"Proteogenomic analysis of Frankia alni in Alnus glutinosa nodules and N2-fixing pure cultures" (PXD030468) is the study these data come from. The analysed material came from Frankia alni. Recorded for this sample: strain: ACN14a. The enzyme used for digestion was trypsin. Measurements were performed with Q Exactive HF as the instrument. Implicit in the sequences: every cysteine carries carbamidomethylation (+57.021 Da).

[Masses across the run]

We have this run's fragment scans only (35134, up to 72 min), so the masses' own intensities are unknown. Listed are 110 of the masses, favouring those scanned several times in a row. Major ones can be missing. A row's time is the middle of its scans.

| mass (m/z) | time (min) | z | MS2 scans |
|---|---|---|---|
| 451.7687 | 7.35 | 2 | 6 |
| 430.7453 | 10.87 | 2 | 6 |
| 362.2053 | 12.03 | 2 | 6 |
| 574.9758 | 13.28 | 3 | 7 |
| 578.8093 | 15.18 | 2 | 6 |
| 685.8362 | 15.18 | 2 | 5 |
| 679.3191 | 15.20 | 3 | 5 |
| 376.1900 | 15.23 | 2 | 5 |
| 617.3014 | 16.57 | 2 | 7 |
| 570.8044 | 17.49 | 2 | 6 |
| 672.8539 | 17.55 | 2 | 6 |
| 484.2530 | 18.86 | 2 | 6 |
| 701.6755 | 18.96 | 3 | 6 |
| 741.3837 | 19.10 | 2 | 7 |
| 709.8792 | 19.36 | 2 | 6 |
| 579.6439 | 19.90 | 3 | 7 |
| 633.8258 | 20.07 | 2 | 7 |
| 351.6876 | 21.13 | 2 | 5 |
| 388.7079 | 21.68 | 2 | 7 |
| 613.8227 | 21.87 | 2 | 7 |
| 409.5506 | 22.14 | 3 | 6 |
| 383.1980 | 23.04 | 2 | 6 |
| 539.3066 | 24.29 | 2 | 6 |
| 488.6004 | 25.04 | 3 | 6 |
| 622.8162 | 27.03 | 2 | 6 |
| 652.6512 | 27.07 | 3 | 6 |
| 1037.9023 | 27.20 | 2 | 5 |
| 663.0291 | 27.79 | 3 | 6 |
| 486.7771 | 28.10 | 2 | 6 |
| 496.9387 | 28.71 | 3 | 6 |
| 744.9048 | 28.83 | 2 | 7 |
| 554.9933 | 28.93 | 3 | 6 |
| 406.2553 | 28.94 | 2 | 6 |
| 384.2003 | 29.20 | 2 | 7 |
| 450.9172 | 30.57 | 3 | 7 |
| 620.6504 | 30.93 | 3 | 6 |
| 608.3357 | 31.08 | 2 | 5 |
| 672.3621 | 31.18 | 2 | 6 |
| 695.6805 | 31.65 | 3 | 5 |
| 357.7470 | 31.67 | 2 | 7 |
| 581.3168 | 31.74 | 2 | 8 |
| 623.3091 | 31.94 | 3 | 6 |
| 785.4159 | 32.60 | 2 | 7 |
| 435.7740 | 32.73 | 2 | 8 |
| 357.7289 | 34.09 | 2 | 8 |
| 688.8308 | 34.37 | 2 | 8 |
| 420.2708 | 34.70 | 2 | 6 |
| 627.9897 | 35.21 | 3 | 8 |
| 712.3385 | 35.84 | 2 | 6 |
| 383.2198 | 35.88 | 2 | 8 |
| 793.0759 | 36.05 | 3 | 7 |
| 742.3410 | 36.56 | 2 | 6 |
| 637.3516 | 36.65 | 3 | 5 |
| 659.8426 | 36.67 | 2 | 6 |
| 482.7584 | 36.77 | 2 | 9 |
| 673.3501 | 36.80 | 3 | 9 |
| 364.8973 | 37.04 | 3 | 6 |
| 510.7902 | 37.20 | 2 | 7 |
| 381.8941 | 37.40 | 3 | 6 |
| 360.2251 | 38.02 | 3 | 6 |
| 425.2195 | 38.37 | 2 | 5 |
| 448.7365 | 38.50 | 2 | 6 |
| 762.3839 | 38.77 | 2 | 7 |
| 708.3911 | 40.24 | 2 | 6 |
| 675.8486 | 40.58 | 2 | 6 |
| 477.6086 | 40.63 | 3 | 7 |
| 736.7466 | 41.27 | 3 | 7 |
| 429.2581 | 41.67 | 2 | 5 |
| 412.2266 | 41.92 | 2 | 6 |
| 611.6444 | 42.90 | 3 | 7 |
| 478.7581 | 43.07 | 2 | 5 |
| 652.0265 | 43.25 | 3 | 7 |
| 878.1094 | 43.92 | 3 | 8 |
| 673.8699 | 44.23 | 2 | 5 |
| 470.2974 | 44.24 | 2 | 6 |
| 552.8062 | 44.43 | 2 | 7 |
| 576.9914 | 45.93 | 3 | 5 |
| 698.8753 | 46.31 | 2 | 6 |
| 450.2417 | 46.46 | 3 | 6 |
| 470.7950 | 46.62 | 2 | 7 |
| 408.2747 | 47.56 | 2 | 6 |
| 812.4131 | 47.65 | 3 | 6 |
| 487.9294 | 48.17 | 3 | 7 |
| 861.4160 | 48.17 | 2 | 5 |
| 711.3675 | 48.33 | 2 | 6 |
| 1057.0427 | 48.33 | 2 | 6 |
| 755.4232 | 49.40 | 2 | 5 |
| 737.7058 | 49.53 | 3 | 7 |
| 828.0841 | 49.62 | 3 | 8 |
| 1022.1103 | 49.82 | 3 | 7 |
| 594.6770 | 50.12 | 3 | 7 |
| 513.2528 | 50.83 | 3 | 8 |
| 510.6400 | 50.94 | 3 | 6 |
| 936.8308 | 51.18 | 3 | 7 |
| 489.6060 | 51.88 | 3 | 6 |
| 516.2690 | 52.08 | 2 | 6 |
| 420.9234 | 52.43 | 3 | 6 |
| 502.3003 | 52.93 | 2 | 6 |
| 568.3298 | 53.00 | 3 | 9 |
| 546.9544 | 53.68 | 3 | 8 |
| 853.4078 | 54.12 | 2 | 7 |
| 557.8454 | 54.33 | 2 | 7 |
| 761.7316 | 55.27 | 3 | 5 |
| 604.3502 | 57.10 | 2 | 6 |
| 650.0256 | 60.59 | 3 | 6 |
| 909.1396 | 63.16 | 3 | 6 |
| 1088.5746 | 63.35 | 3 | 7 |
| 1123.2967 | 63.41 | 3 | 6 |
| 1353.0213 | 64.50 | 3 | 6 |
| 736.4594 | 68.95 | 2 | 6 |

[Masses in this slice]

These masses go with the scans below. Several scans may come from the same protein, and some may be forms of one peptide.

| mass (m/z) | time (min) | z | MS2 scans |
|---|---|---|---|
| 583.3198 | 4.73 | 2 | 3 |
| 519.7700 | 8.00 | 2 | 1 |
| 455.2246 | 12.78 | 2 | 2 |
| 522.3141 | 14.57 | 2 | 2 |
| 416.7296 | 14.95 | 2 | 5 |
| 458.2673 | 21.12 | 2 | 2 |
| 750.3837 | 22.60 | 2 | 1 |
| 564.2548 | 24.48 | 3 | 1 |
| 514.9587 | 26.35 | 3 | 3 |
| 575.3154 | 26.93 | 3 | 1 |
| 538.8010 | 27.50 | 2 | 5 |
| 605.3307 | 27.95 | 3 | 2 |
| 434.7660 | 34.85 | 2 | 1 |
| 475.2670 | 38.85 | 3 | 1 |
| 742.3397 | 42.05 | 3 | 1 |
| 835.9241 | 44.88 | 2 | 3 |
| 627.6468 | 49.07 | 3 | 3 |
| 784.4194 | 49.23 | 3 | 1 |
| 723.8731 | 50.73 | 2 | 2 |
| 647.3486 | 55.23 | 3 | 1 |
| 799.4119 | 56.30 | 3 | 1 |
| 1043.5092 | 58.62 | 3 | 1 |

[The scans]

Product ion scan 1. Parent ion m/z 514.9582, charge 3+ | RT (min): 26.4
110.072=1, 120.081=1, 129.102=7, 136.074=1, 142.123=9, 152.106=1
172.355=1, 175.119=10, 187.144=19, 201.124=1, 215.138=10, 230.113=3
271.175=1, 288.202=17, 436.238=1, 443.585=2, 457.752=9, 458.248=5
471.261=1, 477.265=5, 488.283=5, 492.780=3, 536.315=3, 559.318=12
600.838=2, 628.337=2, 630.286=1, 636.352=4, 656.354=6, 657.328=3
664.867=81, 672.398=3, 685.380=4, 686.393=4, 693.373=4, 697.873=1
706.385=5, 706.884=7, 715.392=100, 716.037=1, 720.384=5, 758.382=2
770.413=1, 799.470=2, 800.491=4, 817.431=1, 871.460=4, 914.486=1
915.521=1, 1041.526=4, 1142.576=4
Matches: {"ITGAERDKLAAELR": "99%"}
Source protein: Transcriptional regulator (FRAAL4541, Q0RH50)
Peak identities:
175.119: y1
288.202: y2
488.283: y4
559.318: y5
672.398: y6
800.491: y7
915.521: y8
536.315: y9 2+
600.838: y10 2+
636.352: y11 2+
664.867: y12 2+
715.392: y13 2+
477.265: y13 3+
215.138: b2
628.337: b6
871.460: b8
436.238: b8 2+
492.780: b9 2+
271.175: y2-NH3
471.261: y4-NH3
656.354: y12-NH3 2+
706.385: y13-H2O 2+
706.884: y13-NH3 2+
187.144: a2
230.113: internal-TGA

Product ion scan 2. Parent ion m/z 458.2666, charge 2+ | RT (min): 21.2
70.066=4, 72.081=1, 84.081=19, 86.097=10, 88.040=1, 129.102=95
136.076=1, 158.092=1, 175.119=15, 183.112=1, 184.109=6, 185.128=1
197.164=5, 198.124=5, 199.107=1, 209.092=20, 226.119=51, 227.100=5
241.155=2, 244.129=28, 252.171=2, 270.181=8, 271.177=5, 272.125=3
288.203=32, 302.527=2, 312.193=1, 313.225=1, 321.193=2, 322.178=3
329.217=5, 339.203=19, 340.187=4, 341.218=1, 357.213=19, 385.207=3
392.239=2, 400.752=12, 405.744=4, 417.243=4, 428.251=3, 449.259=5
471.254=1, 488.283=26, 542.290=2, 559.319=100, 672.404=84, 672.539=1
Relative to scan 1, this peptide measures about 627.33 Da lighter. Recurring here: that scan's y1, y2, y4, y5 and y6. Shifted by that mass: that scan's b8 to 244.129 (b2 here).
Matches: {"DKLAAELR": "99%"}
Source protein: Transcriptional regulator (FRAAL4541, Q0RH50)
Peak identities:
175.119: y1
288.203: y2
417.243: y3
488.283: y4
559.319: y5
672.404: y6
400.752: y7 2+
244.129: b2
357.213: b3
428.251: b4
158.092: y1-NH3
271.177: y2-NH3
471.254: y4-NH3
542.290: y5-NH3
392.239: y7-NH3 2+
226.119: b2-H2O
227.100: b2-NH3
339.203: b3-H2O
340.187: b3-NH3
88.040: a1
329.217: a3
449.259: parent-H2O 2+
185.128: internal-LA
272.125: internal-AAE
313.225: internal-KLA
385.207: internal-LAAE
84.081: imm K-NH3
86.097: imm L/I

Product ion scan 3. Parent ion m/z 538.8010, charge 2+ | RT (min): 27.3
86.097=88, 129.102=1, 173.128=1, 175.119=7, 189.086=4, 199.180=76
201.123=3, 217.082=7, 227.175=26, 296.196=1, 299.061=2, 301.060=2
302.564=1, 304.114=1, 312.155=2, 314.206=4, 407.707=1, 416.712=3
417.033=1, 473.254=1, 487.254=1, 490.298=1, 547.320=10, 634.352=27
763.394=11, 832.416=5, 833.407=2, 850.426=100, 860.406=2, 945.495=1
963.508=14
Matches: {"ILSESGTTLR": "99%"}
Source protein: Transcriptional regulator (FRAAL4541, Q0RH50)
Peak identities:
175.119: y1
490.298: y4
547.320: y5
634.352: y6
763.394: y7
850.426: y8
963.508: y9
227.175: b2
314.206: b3
832.416: y8-H2O
833.407: y8-NH3
416.712: y8-H2O 2+
945.495: y9-H2O
473.254: y9-H2O 2+
296.196: b3-H2O
199.180: a2
173.128: internal-LS-CO
189.086: internal-SE-CO
201.123: internal-LS
217.082: internal-SE
304.114: internal-SES
86.097: imm L/I

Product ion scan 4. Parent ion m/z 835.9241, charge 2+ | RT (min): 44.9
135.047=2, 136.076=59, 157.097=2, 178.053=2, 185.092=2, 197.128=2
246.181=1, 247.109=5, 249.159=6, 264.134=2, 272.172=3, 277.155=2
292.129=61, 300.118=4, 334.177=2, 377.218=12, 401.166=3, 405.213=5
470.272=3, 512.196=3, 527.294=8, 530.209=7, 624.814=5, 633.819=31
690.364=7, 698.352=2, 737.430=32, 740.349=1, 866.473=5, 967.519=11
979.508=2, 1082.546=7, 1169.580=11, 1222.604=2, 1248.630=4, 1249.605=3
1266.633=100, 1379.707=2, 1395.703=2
Matches: {"AGYLPSDTEPLGPTPR": "99%"}
Source protein: Nitroreductase domain-containing protein (FRAAL1586, Q0RQD4)
Peak identities:
272.172: y2
470.272: y4
527.294: y5
737.430: y7
866.473: y8
967.519: y9
1082.546: y10
1169.580: y11
1266.633: y12
633.819: y12 2+
1379.707: y13
690.364: y13 2+
292.129: b3
405.213: b4
1248.630: y12-H2O
1249.605: y12-NH3
624.814: y12-H2O 2+
264.134: a3
377.218: a4
157.097: internal-PS-CO
185.092: internal-PS
249.159: internal-YL-CO
277.155: internal-YL
300.118: internal-PSD
334.177: internal-GYL
401.166: internal-PSDT
530.209: internal-PSDTE
136.076: imm Y

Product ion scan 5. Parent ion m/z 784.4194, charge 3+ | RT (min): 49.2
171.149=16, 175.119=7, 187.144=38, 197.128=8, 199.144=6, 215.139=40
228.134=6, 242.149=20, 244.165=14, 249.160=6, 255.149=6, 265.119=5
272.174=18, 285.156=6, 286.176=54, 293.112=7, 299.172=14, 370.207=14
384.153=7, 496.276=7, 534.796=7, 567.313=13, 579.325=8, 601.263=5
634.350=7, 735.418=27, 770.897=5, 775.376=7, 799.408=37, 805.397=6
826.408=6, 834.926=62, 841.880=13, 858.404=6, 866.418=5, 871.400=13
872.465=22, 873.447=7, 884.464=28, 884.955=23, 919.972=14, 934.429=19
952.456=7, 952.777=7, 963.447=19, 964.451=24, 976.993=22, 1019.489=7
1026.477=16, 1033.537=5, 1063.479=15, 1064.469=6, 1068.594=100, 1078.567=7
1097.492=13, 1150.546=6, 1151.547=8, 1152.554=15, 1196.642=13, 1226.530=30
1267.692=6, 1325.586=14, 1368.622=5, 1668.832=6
Matches: {"TLALNAVAGGTDAQPVHGVVFTGR": "99%"}
Source protein: UTP--glucose-1-phosphate uridylyltransferase (galU, Q0RC10)
Peak identities:
175.119: y1
579.325: y5
735.418: y7
872.465: y8
1068.594: y10
534.796: y10 2+
1196.642: y11
1267.692: y12
634.350: y12 2+
770.897: y15 2+
799.408: y16 2+
1668.832: y17
834.926: y17 2+
884.464: y18 2+
919.972: y19 2+
976.993: y20 2+
1033.537: y21 2+
215.139: b2
286.176: b3
826.408: y17-NH3 2+
197.128: b2-H2O
496.276: b5-NH3
567.313: b6-NH3
187.144: a2
171.149: internal-VV-CO
199.144: internal-VV
228.134: internal-LN
242.149: internal-AVA
285.156: internal-NAV
299.172: internal-ALN
370.207: internal-ALNA

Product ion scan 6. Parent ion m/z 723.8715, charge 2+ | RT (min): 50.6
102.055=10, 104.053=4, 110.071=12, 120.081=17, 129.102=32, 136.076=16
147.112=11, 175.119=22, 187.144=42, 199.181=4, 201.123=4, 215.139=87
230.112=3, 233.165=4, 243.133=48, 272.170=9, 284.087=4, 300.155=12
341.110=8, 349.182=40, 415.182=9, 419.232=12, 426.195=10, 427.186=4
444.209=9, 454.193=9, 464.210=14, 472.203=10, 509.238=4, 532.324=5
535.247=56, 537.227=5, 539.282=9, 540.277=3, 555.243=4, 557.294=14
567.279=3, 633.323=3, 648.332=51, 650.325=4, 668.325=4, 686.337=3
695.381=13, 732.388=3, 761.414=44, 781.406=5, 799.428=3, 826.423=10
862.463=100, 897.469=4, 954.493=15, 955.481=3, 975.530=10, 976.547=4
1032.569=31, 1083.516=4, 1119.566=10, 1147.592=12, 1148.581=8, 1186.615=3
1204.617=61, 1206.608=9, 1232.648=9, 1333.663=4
Matches: {"LEGDGLTLIADSSR": "90%"}
Source protein: Nitroreductase domain-containing protein (FRAAL1586, Q0RQD4)
Peak identities:
175.119: y1
349.182: y3
464.210: y4
535.247: y5
648.332: y6
761.414: y7
862.463: y8
1032.569: y10
1147.592: y11
1204.617: y12
1333.663: y13
243.133: b2
300.155: b3
415.182: b4
472.203: b5
686.337: b7
1186.615: y12-H2O
454.193: b5-H2O
567.279: b6-H2O
668.325: b7-H2O
781.406: b8-H2O
215.139: a2
444.209: a5
102.055: imm E

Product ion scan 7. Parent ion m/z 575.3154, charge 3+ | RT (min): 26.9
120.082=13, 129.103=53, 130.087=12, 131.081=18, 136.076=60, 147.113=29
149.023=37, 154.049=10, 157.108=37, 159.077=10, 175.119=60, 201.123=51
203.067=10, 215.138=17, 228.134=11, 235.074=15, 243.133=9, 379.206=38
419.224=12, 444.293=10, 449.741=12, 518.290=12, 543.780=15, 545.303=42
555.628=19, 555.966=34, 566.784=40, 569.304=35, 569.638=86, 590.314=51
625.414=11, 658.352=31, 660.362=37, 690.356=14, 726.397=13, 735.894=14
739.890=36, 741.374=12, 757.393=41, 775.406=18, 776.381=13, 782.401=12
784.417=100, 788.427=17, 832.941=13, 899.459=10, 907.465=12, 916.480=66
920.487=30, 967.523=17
Matches: {"RPFAERPLPDEAVAR": "99%"}
Source protein: Nitroreductase domain-containing protein (FRAAL1586, Q0RQD4)
Peak identities:
175.119: y1
545.303: y5
757.393: y7
967.523: y9
735.894: y13 2+
784.417: y14 2+
379.206: b6 2+
590.314: b10 2+
690.356: b12 2+
739.890: b13 2+
775.406: b14 2+
157.108: y1-H2O
419.224: b7-NH3 2+
569.304: parent-H2O 3+
569.638: parent-NH3 3+
120.082: imm F

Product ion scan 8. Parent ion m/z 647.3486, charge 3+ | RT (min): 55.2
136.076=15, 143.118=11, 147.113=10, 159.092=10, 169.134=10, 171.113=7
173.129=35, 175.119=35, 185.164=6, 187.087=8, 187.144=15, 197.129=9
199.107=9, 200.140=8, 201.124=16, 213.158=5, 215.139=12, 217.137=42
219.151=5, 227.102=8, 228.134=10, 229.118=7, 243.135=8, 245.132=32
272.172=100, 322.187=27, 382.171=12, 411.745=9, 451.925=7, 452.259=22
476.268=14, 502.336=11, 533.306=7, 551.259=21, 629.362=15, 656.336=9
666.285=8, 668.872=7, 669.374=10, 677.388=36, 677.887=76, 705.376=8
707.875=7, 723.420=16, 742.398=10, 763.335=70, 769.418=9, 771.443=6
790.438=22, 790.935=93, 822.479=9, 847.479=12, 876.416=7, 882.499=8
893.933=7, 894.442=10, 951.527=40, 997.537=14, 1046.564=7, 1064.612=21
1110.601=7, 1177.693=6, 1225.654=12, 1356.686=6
Matches: {"VRGLEPAVELLPDGGDFR": "99%"}
Source protein: Nitroreductase domain-containing protein (FRAAL1586, Q0RQD4)
Peak identities:
175.119: y1
322.187: y2
551.259: y5
666.285: y6
763.335: y7
382.171: y7 2+
876.416: y8
723.420: b7
822.479: b8
411.745: b8 2+
951.527: b9
476.268: b9 2+
1064.612: b10
1177.693: b11
629.362: b12-NH3 2+

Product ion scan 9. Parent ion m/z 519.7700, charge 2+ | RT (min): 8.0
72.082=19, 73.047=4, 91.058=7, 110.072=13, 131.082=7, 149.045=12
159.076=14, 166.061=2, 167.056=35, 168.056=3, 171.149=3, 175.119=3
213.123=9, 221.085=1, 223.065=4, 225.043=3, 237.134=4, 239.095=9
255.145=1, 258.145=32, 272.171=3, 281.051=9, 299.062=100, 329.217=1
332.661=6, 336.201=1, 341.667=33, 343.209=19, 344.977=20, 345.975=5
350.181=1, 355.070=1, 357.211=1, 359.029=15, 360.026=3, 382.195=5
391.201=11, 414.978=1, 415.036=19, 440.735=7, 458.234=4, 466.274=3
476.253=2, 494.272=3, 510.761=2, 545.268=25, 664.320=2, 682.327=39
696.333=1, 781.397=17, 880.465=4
Matches: {"SAVVHSDAPR": "99%"}
Source protein: Nitroreductase domain-containing protein (FRAAL1586, Q0RQD4)
Peak identities:
175.119: y1
272.171: y2
343.209: y3
458.234: y4
545.268: y5
682.327: y6
341.667: y6 2+
781.397: y7
391.201: y7 2+
880.465: y8
440.735: y8 2+
476.253: y9 2+
159.076: b2
258.145: b3
357.211: b4
494.272: b5
696.333: b7
255.145: y2-NH3
664.320: y6-H2O
332.661: y6-H2O 2+
382.195: y7-H2O 2+
131.082: a2
329.217: a4
466.274: a5
510.761: parent-H2O 2+
237.134: internal-VH
336.201: internal-VVH
72.082: imm V
110.072: imm H

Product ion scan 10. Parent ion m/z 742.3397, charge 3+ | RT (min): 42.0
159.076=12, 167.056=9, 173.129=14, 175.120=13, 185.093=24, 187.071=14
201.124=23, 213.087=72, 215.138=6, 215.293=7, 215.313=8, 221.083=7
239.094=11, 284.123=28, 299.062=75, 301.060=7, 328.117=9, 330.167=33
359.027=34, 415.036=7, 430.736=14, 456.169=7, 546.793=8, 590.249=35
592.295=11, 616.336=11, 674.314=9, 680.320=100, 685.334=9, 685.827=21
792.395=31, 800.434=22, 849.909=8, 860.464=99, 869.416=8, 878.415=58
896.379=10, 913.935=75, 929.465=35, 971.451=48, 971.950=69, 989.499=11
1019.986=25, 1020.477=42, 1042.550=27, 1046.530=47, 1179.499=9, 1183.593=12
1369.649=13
Matches: {"ADPDAGDTIGEHGEPFAAAVER": "99%"}
Source protein: Imidazole glycerol phosphate synthase subunit HisH (hisH, Q0RFU9)
Peak identities:
175.120: y1
616.336: y6
860.464: y8
430.736: y8 2+
989.499: y9
1046.530: y10
1183.593: y11
592.295: y11 2+
1369.649: y13
685.334: y13 2+
792.395: y15 2+
849.909: y16 2+
878.415: y17 2+
913.935: y18 2+
971.451: y19 2+
1019.986: y20 2+
680.320: y20 3+
187.071: b2
284.123: b3
1179.499: b12
590.249: b12 2+
869.416: y17-H2O 2+
159.076: a2
185.093: internal-DP-CO
213.087: internal-DP
215.138: internal-TI
328.117: internal-DPD
330.167: internal-DTI
971.950: y19 2+ isotope

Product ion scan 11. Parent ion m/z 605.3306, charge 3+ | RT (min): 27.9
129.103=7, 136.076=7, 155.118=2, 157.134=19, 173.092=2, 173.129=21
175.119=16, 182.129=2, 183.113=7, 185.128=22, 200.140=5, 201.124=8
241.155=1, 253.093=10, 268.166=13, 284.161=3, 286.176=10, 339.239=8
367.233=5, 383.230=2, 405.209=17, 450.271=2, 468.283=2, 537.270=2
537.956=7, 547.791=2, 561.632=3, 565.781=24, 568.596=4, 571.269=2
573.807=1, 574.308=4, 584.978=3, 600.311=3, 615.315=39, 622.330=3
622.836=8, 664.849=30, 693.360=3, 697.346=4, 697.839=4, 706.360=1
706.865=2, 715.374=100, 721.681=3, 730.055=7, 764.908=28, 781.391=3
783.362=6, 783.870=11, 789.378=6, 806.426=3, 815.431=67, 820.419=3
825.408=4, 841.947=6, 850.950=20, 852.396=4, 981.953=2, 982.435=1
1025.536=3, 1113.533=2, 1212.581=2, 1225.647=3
Matches: {"LATVTVVGQRPATDTER": "99%"}
Source protein: Nitroreductase domain-containing protein (FRAAL1586, Q0RQD4)
Peak identities:
175.119: y1
405.209: y3
789.378: y7
537.270: y9 2+
565.781: y10 2+
615.315: y11 2+
664.849: y12 2+
715.374: y13 2+
764.908: y14 2+
815.431: y15 2+
850.950: y16 2+
185.128: b2
286.176: b3
1113.533: y10-NH3
706.865: y13-NH3 2+
806.426: y15-H2O 2+
841.947: y16-H2O 2+
268.166: b3-H2O
367.233: b4-H2O
468.283: b5-H2O
157.134: a2
173.092: internal-AT
173.129: internal-TV-CO
183.113: internal-TV-H2O
201.124: internal-TV

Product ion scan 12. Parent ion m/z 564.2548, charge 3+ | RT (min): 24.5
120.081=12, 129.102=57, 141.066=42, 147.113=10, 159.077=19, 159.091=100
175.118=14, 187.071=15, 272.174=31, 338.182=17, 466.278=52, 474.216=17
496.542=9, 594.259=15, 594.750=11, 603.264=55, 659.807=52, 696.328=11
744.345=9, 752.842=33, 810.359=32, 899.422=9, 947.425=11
Matches: {"ADWIEEHNDDYRK": "99%"}
Source protein: Nitroreductase domain-containing protein (FRAAL1586, Q0RQD4)
Peak identities:
147.113: y1
466.278: y3
696.328: y5
810.359: y6
947.425: y7
474.216: y7 2+
603.264: y9 2+
659.807: y10 2+
752.842: y11 2+
187.071: b2
129.102: y1-H2O
594.259: y9-H2O 2+
594.750: y9-NH3 2+
744.345: y11-NH3 2+
159.077: a2
159.091: imm W

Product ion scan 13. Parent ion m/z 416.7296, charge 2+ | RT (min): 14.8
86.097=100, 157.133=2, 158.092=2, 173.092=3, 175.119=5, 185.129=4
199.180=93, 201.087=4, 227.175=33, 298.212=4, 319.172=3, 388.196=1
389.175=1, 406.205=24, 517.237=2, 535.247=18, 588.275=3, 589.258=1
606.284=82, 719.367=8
Matches: {"LLAESSGR": "99%"}
Source protein: Transcriptional regulator (FRAAL4541, Q0RH50)
Peak identities:
175.119: y1
319.172: y3
406.205: y4
535.247: y5
606.284: y6
719.367: y7
227.175: b2
298.212: b3
158.092: y1-NH3
388.196: y4-H2O
389.175: y4-NH3
517.237: y5-H2O
588.275: y6-H2O
589.258: y6-NH3
199.180: a2
157.133: internal-LA-CO
173.092: internal-AE-CO
185.129: internal-LA
201.087: internal-AE
86.097: imm L/I

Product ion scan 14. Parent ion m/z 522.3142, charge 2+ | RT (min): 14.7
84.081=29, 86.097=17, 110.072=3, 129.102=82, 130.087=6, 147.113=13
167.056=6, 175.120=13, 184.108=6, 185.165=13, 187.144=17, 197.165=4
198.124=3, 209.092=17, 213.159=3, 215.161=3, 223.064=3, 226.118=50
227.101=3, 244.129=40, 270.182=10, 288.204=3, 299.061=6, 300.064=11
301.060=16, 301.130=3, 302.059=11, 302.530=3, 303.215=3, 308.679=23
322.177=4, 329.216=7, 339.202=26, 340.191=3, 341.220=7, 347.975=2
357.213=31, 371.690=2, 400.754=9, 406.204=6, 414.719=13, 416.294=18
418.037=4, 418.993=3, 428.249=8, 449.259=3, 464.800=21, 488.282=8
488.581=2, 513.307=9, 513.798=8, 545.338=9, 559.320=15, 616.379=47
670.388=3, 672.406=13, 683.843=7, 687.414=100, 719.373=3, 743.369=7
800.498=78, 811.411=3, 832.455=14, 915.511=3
Against scan 2, the neutral mass is about 128.10 Da heavier. Recurring here: scan 2's b2, b3 and b4. Shifted by that mass: that scan's y1 to 303.215 (y2 here), y2 to 416.294 (y3 here), y3 to 545.338 (y4 here), y4 to 616.379 (y5 here), y5 to 687.414 (y6 here).
Matches: {"DKLAAELRK": "99%"}
Source protein: Transcriptional regulator (FRAAL4541, Q0RH50)
Peak identities:
147.113: y1
303.215: y2
416.294: y3
545.338: y4
616.379: y5
687.414: y6
800.498: y7
400.754: y7 2+
464.800: y8 2+
244.129: b2
357.213: b3
428.249: b4
449.259: b8 2+
129.102: y1-H2O
130.087: y1-NH3
670.388: y6-NH3
226.118: b2-H2O
227.101: b2-NH3
339.202: b3-H2O
340.191: b3-NH3
329.216: a3
513.307: parent-H2O 2+
513.798: parent-NH3 2+
84.081: imm K-NH3
86.097: imm L/I

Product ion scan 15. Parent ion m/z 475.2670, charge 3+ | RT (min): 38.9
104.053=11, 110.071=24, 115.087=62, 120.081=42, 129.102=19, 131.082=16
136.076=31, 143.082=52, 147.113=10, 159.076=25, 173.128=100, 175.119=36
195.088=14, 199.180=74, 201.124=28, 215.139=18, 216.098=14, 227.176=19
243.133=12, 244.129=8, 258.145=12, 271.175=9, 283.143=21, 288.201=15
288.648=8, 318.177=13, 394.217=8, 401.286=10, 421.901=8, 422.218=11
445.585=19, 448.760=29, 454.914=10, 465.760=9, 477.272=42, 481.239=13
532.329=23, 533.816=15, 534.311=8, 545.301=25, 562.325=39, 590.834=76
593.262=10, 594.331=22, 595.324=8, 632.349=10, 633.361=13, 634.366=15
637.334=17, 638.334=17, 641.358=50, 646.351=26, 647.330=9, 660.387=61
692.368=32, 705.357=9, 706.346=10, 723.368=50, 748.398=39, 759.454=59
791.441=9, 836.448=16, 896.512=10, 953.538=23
Matches: {"AATGGLGHVQMILR": "99%"}
Source protein: Nitroreductase domain-containing protein (FRAAL1586, Q0RQD4)
Peak identities:
175.119: y1
288.201: y2
401.286: y3
532.329: y4
660.387: y5
759.454: y6
896.512: y7
448.760: y7 2+
953.538: y8
477.272: y8 2+
533.816: y9 2+
562.325: y10 2+
590.834: y11 2+
641.358: y12 2+
143.082: b2
244.129: b3
271.175: y2-NH3
632.349: y12-H2O 2+
283.143: b4-H2O
647.330: b8-H2O
115.087: a2
131.082: internal-TG-CO
159.076: internal-TG
195.088: internal-GH
199.180: internal-IL-CO
216.098: internal-TGG
227.176: internal-IL
422.218: internal-GHVQ
104.053: imm M
110.071: imm H

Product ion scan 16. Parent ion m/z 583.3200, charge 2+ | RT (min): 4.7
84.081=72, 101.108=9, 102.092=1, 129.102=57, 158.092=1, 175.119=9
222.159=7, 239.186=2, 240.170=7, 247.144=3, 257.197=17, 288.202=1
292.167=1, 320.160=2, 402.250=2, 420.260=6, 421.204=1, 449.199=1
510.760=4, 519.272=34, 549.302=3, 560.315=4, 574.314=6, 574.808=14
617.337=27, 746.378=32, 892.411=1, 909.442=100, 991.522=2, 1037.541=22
Matches: {"KKYEGGQSIR": "99%"}
Source protein: Transcriptional regulator (FRAAL4541, Q0RH50)
Peak identities:
175.119: y1
288.202: y2
560.315: y5
617.337: y6
746.378: y7
909.442: y8
1037.541: y9
519.272: y9 2+
257.197: b2
420.260: b3
549.302: b4
991.522: b9
158.092: y1-NH3
892.411: y8-NH3
510.760: y9-NH3 2+
239.186: b2-H2O
240.170: b2-NH3
402.250: b3-H2O
101.108: a1
574.314: parent-H2O 2+
574.808: parent-NH3 2+
292.167: internal-KY
84.081: imm K-NH3

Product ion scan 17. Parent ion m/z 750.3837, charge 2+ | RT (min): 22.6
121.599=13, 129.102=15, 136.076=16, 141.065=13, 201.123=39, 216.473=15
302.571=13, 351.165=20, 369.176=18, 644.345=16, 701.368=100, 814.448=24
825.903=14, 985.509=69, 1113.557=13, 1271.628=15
Matches: {"EVGTQGNLGGQANVR": "90%"}
Source protein: Circadian input-output histidine kinase CikA (FRAAL6455, Q0RBV2)
Peak identities:
644.345: y6
701.368: y7
814.448: y8
985.509: y10
1113.557: y11
1271.628: y13
369.176: b4-H2O
201.123: a2

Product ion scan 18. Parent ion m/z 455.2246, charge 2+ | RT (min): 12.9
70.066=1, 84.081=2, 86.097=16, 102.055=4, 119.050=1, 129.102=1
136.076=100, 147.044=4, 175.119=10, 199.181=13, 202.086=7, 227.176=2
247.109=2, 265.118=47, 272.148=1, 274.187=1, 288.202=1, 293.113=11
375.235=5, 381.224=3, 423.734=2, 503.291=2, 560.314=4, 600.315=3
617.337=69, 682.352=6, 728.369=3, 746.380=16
Compared with scan 16, this peptide measures about 256.19 Da lighter. The peaks in common include scan 16's y1, y2, y5, y6 and y7. Shifted by that mass: scan 16's b4 to 293.113 (b2 here).
Matches: {"YEGGQSIR": "99%"}
Source protein: Transcriptional regulator (FRAAL4541, Q0RH50)
Peak identities:
175.119: y1
288.202: y2
375.235: y3
503.291: y4
560.314: y5
617.337: y6
746.380: y7
293.113: b2
272.148: y5-NH3 2+
600.315: y6-NH3
728.369: y7-H2O
265.118: a2
86.097: imm L/I
102.055: imm E
136.076: imm Y

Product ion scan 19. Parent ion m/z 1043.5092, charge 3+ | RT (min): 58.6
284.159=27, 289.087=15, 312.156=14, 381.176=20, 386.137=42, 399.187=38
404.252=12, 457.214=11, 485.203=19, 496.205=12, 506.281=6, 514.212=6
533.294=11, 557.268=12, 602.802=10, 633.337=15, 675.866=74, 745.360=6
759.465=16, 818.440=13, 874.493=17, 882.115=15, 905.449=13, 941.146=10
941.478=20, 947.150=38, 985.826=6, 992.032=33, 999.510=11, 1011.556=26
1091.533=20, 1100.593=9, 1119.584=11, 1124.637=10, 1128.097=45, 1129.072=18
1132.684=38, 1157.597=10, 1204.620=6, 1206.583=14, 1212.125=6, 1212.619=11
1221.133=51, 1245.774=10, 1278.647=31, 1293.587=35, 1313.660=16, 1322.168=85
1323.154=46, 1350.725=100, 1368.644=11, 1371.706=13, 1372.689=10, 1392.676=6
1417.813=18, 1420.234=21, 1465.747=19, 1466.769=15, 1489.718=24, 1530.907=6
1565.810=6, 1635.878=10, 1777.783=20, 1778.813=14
Matches: no reliable match

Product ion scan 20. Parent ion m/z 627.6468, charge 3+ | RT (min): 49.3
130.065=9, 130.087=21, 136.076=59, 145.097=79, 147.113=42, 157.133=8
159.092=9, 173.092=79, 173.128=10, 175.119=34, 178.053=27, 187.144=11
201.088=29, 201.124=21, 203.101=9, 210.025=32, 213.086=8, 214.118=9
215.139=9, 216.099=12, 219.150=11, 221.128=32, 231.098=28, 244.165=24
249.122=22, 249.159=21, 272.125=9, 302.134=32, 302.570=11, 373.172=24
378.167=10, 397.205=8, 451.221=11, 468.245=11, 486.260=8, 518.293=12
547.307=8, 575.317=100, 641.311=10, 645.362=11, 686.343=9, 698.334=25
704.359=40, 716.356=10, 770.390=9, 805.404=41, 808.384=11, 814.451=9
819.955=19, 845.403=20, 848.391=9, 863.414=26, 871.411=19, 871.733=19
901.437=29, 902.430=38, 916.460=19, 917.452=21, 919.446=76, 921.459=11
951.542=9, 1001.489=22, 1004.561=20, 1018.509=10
Matches: no reliable match

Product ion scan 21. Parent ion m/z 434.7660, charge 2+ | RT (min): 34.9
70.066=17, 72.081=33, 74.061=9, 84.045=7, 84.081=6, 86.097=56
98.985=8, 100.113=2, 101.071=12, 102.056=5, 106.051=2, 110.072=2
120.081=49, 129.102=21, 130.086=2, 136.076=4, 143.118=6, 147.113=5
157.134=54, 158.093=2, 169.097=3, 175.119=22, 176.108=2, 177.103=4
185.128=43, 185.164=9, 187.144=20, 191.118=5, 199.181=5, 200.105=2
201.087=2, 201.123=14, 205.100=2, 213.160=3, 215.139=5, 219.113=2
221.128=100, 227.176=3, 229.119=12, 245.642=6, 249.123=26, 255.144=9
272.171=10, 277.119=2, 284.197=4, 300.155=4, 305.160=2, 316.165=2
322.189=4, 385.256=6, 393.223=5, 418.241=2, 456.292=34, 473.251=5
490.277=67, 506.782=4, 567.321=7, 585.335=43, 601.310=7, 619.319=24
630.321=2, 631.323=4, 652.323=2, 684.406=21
Matches: {"ALVEAIPR": "99%"}
Source protein: Nitroreductase domain-containing protein (FRAAL1586, Q0RQD4)
Peak identities:
175.119: y1
272.171: y2
385.256: y3
456.292: y4
585.335: y5
684.406: y6
185.128: b2
284.197: b3
158.093: y1-NH3
255.144: y2-NH3
567.321: y5-H2O
157.134: a2
185.164: internal-LV-CO
201.087: internal-EA
201.123: internal-VE-CO
213.160: internal-LV
229.119: internal-VE
300.155: internal-VEA
70.066: imm P
72.081: imm V
84.045: imm E-H2O
86.097: imm L/I
102.056: imm E

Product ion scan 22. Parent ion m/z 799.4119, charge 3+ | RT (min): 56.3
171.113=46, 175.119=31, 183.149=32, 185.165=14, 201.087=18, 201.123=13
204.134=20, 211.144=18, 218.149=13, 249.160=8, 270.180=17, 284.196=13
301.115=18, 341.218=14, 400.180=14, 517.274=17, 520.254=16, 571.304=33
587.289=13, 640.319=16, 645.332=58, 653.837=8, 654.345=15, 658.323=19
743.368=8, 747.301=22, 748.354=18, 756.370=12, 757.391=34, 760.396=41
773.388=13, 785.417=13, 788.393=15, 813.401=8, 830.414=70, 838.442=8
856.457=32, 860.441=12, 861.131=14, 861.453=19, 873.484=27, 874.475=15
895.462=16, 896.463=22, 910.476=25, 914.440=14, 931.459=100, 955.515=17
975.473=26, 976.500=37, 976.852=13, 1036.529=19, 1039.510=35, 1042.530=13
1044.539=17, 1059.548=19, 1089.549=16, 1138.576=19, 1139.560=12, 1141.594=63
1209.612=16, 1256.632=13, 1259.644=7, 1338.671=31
Matches: {"AVLGMADVVVANDPITGQGANNAAK": "99%"}
Source protein: Oxygenase subunit protein (FRAAL1810, Q0RPR9)
Peak identities:
218.149: y2
517.274: y5
645.332: y7
773.388: y8
830.414: y9
931.459: y10
1044.539: y11
1141.594: y12
571.304: y12 2+
1256.632: y13
171.113: b2
284.196: b3
341.218: b4
658.323: b7
757.391: b8
856.457: b9
201.123: y2-NH3
756.370: y8-NH3
914.440: y10-NH3
861.453: y18-NH3 2+
640.319: b7-H2O
838.442: b9-H2O
183.149: internal-PI-CO
211.144: internal-PI
270.180: internal-VLG
301.115: internal-AND
400.180: internal-VAND

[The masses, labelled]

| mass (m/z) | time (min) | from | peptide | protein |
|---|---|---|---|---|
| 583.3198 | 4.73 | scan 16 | KKYEGGQSIR | Transcriptional regulator (Q0RH50) |
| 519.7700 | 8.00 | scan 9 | SAVVHSDAPR | Nitroreductase domain-containing protein (Q0RQD4) |
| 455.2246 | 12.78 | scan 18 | YEGGQSIR | Transcriptional regulator (Q0RH50) |
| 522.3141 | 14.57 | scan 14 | DKLAAELRK | Transcriptional regulator (Q0RH50) |
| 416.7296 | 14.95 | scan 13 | LLAESSGR | Transcriptional regulator (Q0RH50) |
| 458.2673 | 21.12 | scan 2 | DKLAAELR | Transcriptional regulator (Q0RH50) |
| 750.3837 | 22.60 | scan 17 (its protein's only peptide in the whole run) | EVGTQGNLGGQANVR | Circadian input-output histidine kinase CikA (Q0RBV2) (rests on one peptide) |
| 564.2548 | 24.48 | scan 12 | ADWIEEHNDDYRK | Nitroreductase domain-containing protein (Q0RQD4) |
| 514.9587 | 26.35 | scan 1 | ITGAERDKLAAELR | Transcriptional regulator (Q0RH50) |
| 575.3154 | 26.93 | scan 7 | RPFAERPLPDEAVAR | Nitroreductase domain-containing protein (Q0RQD4) |
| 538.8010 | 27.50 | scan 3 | ILSESGTTLR | Transcriptional regulator (Q0RH50) |
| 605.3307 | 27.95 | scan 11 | LATVTVVGQRPATDTER | Nitroreductase domain-containing protein (Q0RQD4) |
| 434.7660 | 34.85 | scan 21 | ALVEAIPR | Nitroreductase domain-containing protein (Q0RQD4) |
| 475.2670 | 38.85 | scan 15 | AATGGLGHVQMILR | Nitroreductase domain-containing protein (Q0RQD4) |
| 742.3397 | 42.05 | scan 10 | ADPDAGDTIGEHGEPFAAAVER | hisH |
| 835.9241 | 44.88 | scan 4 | AGYLPSDTEPLGPTPR | Nitroreductase domain-containing protein (Q0RQD4) |
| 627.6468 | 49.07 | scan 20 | unknown | - |
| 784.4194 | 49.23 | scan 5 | TLALNAVAGGTDAQPVHGVVFTGR | galU |
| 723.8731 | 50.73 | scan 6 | LEGDGLTLIADSSR | Nitroreductase domain-containing protein (Q0RQD4) |
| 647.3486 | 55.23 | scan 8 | VRGLEPAVELLPDGGDFR | Nitroreductase domain-containing protein (Q0RQD4) |
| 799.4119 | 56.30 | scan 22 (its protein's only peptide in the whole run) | AVLGMADVVVANDPITGQGANNAAK | Oxygenase subunit protein (Q0RPR9) (rests on one peptide) |
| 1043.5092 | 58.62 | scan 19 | unknown | - |

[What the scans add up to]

- Scans 1, 2, 3, 13, 14, 16 and 18: 7 peptides of Transcriptional regulator (FRAAL4541, Q0RH50). These scans cover residues 10-41 and 49-58 of its 72 residues.
- Scans 4, 6, 7, 8, 9, 11, 12, 15 and 21: 9 peptides of Nitroreductase domain-containing protein (FRAAL1586, Q0RQD4). These scans cover residues 21-34, 63-80, 84-108, 114-128, 159-171, 189-198 and 279-308 of its 324 residues.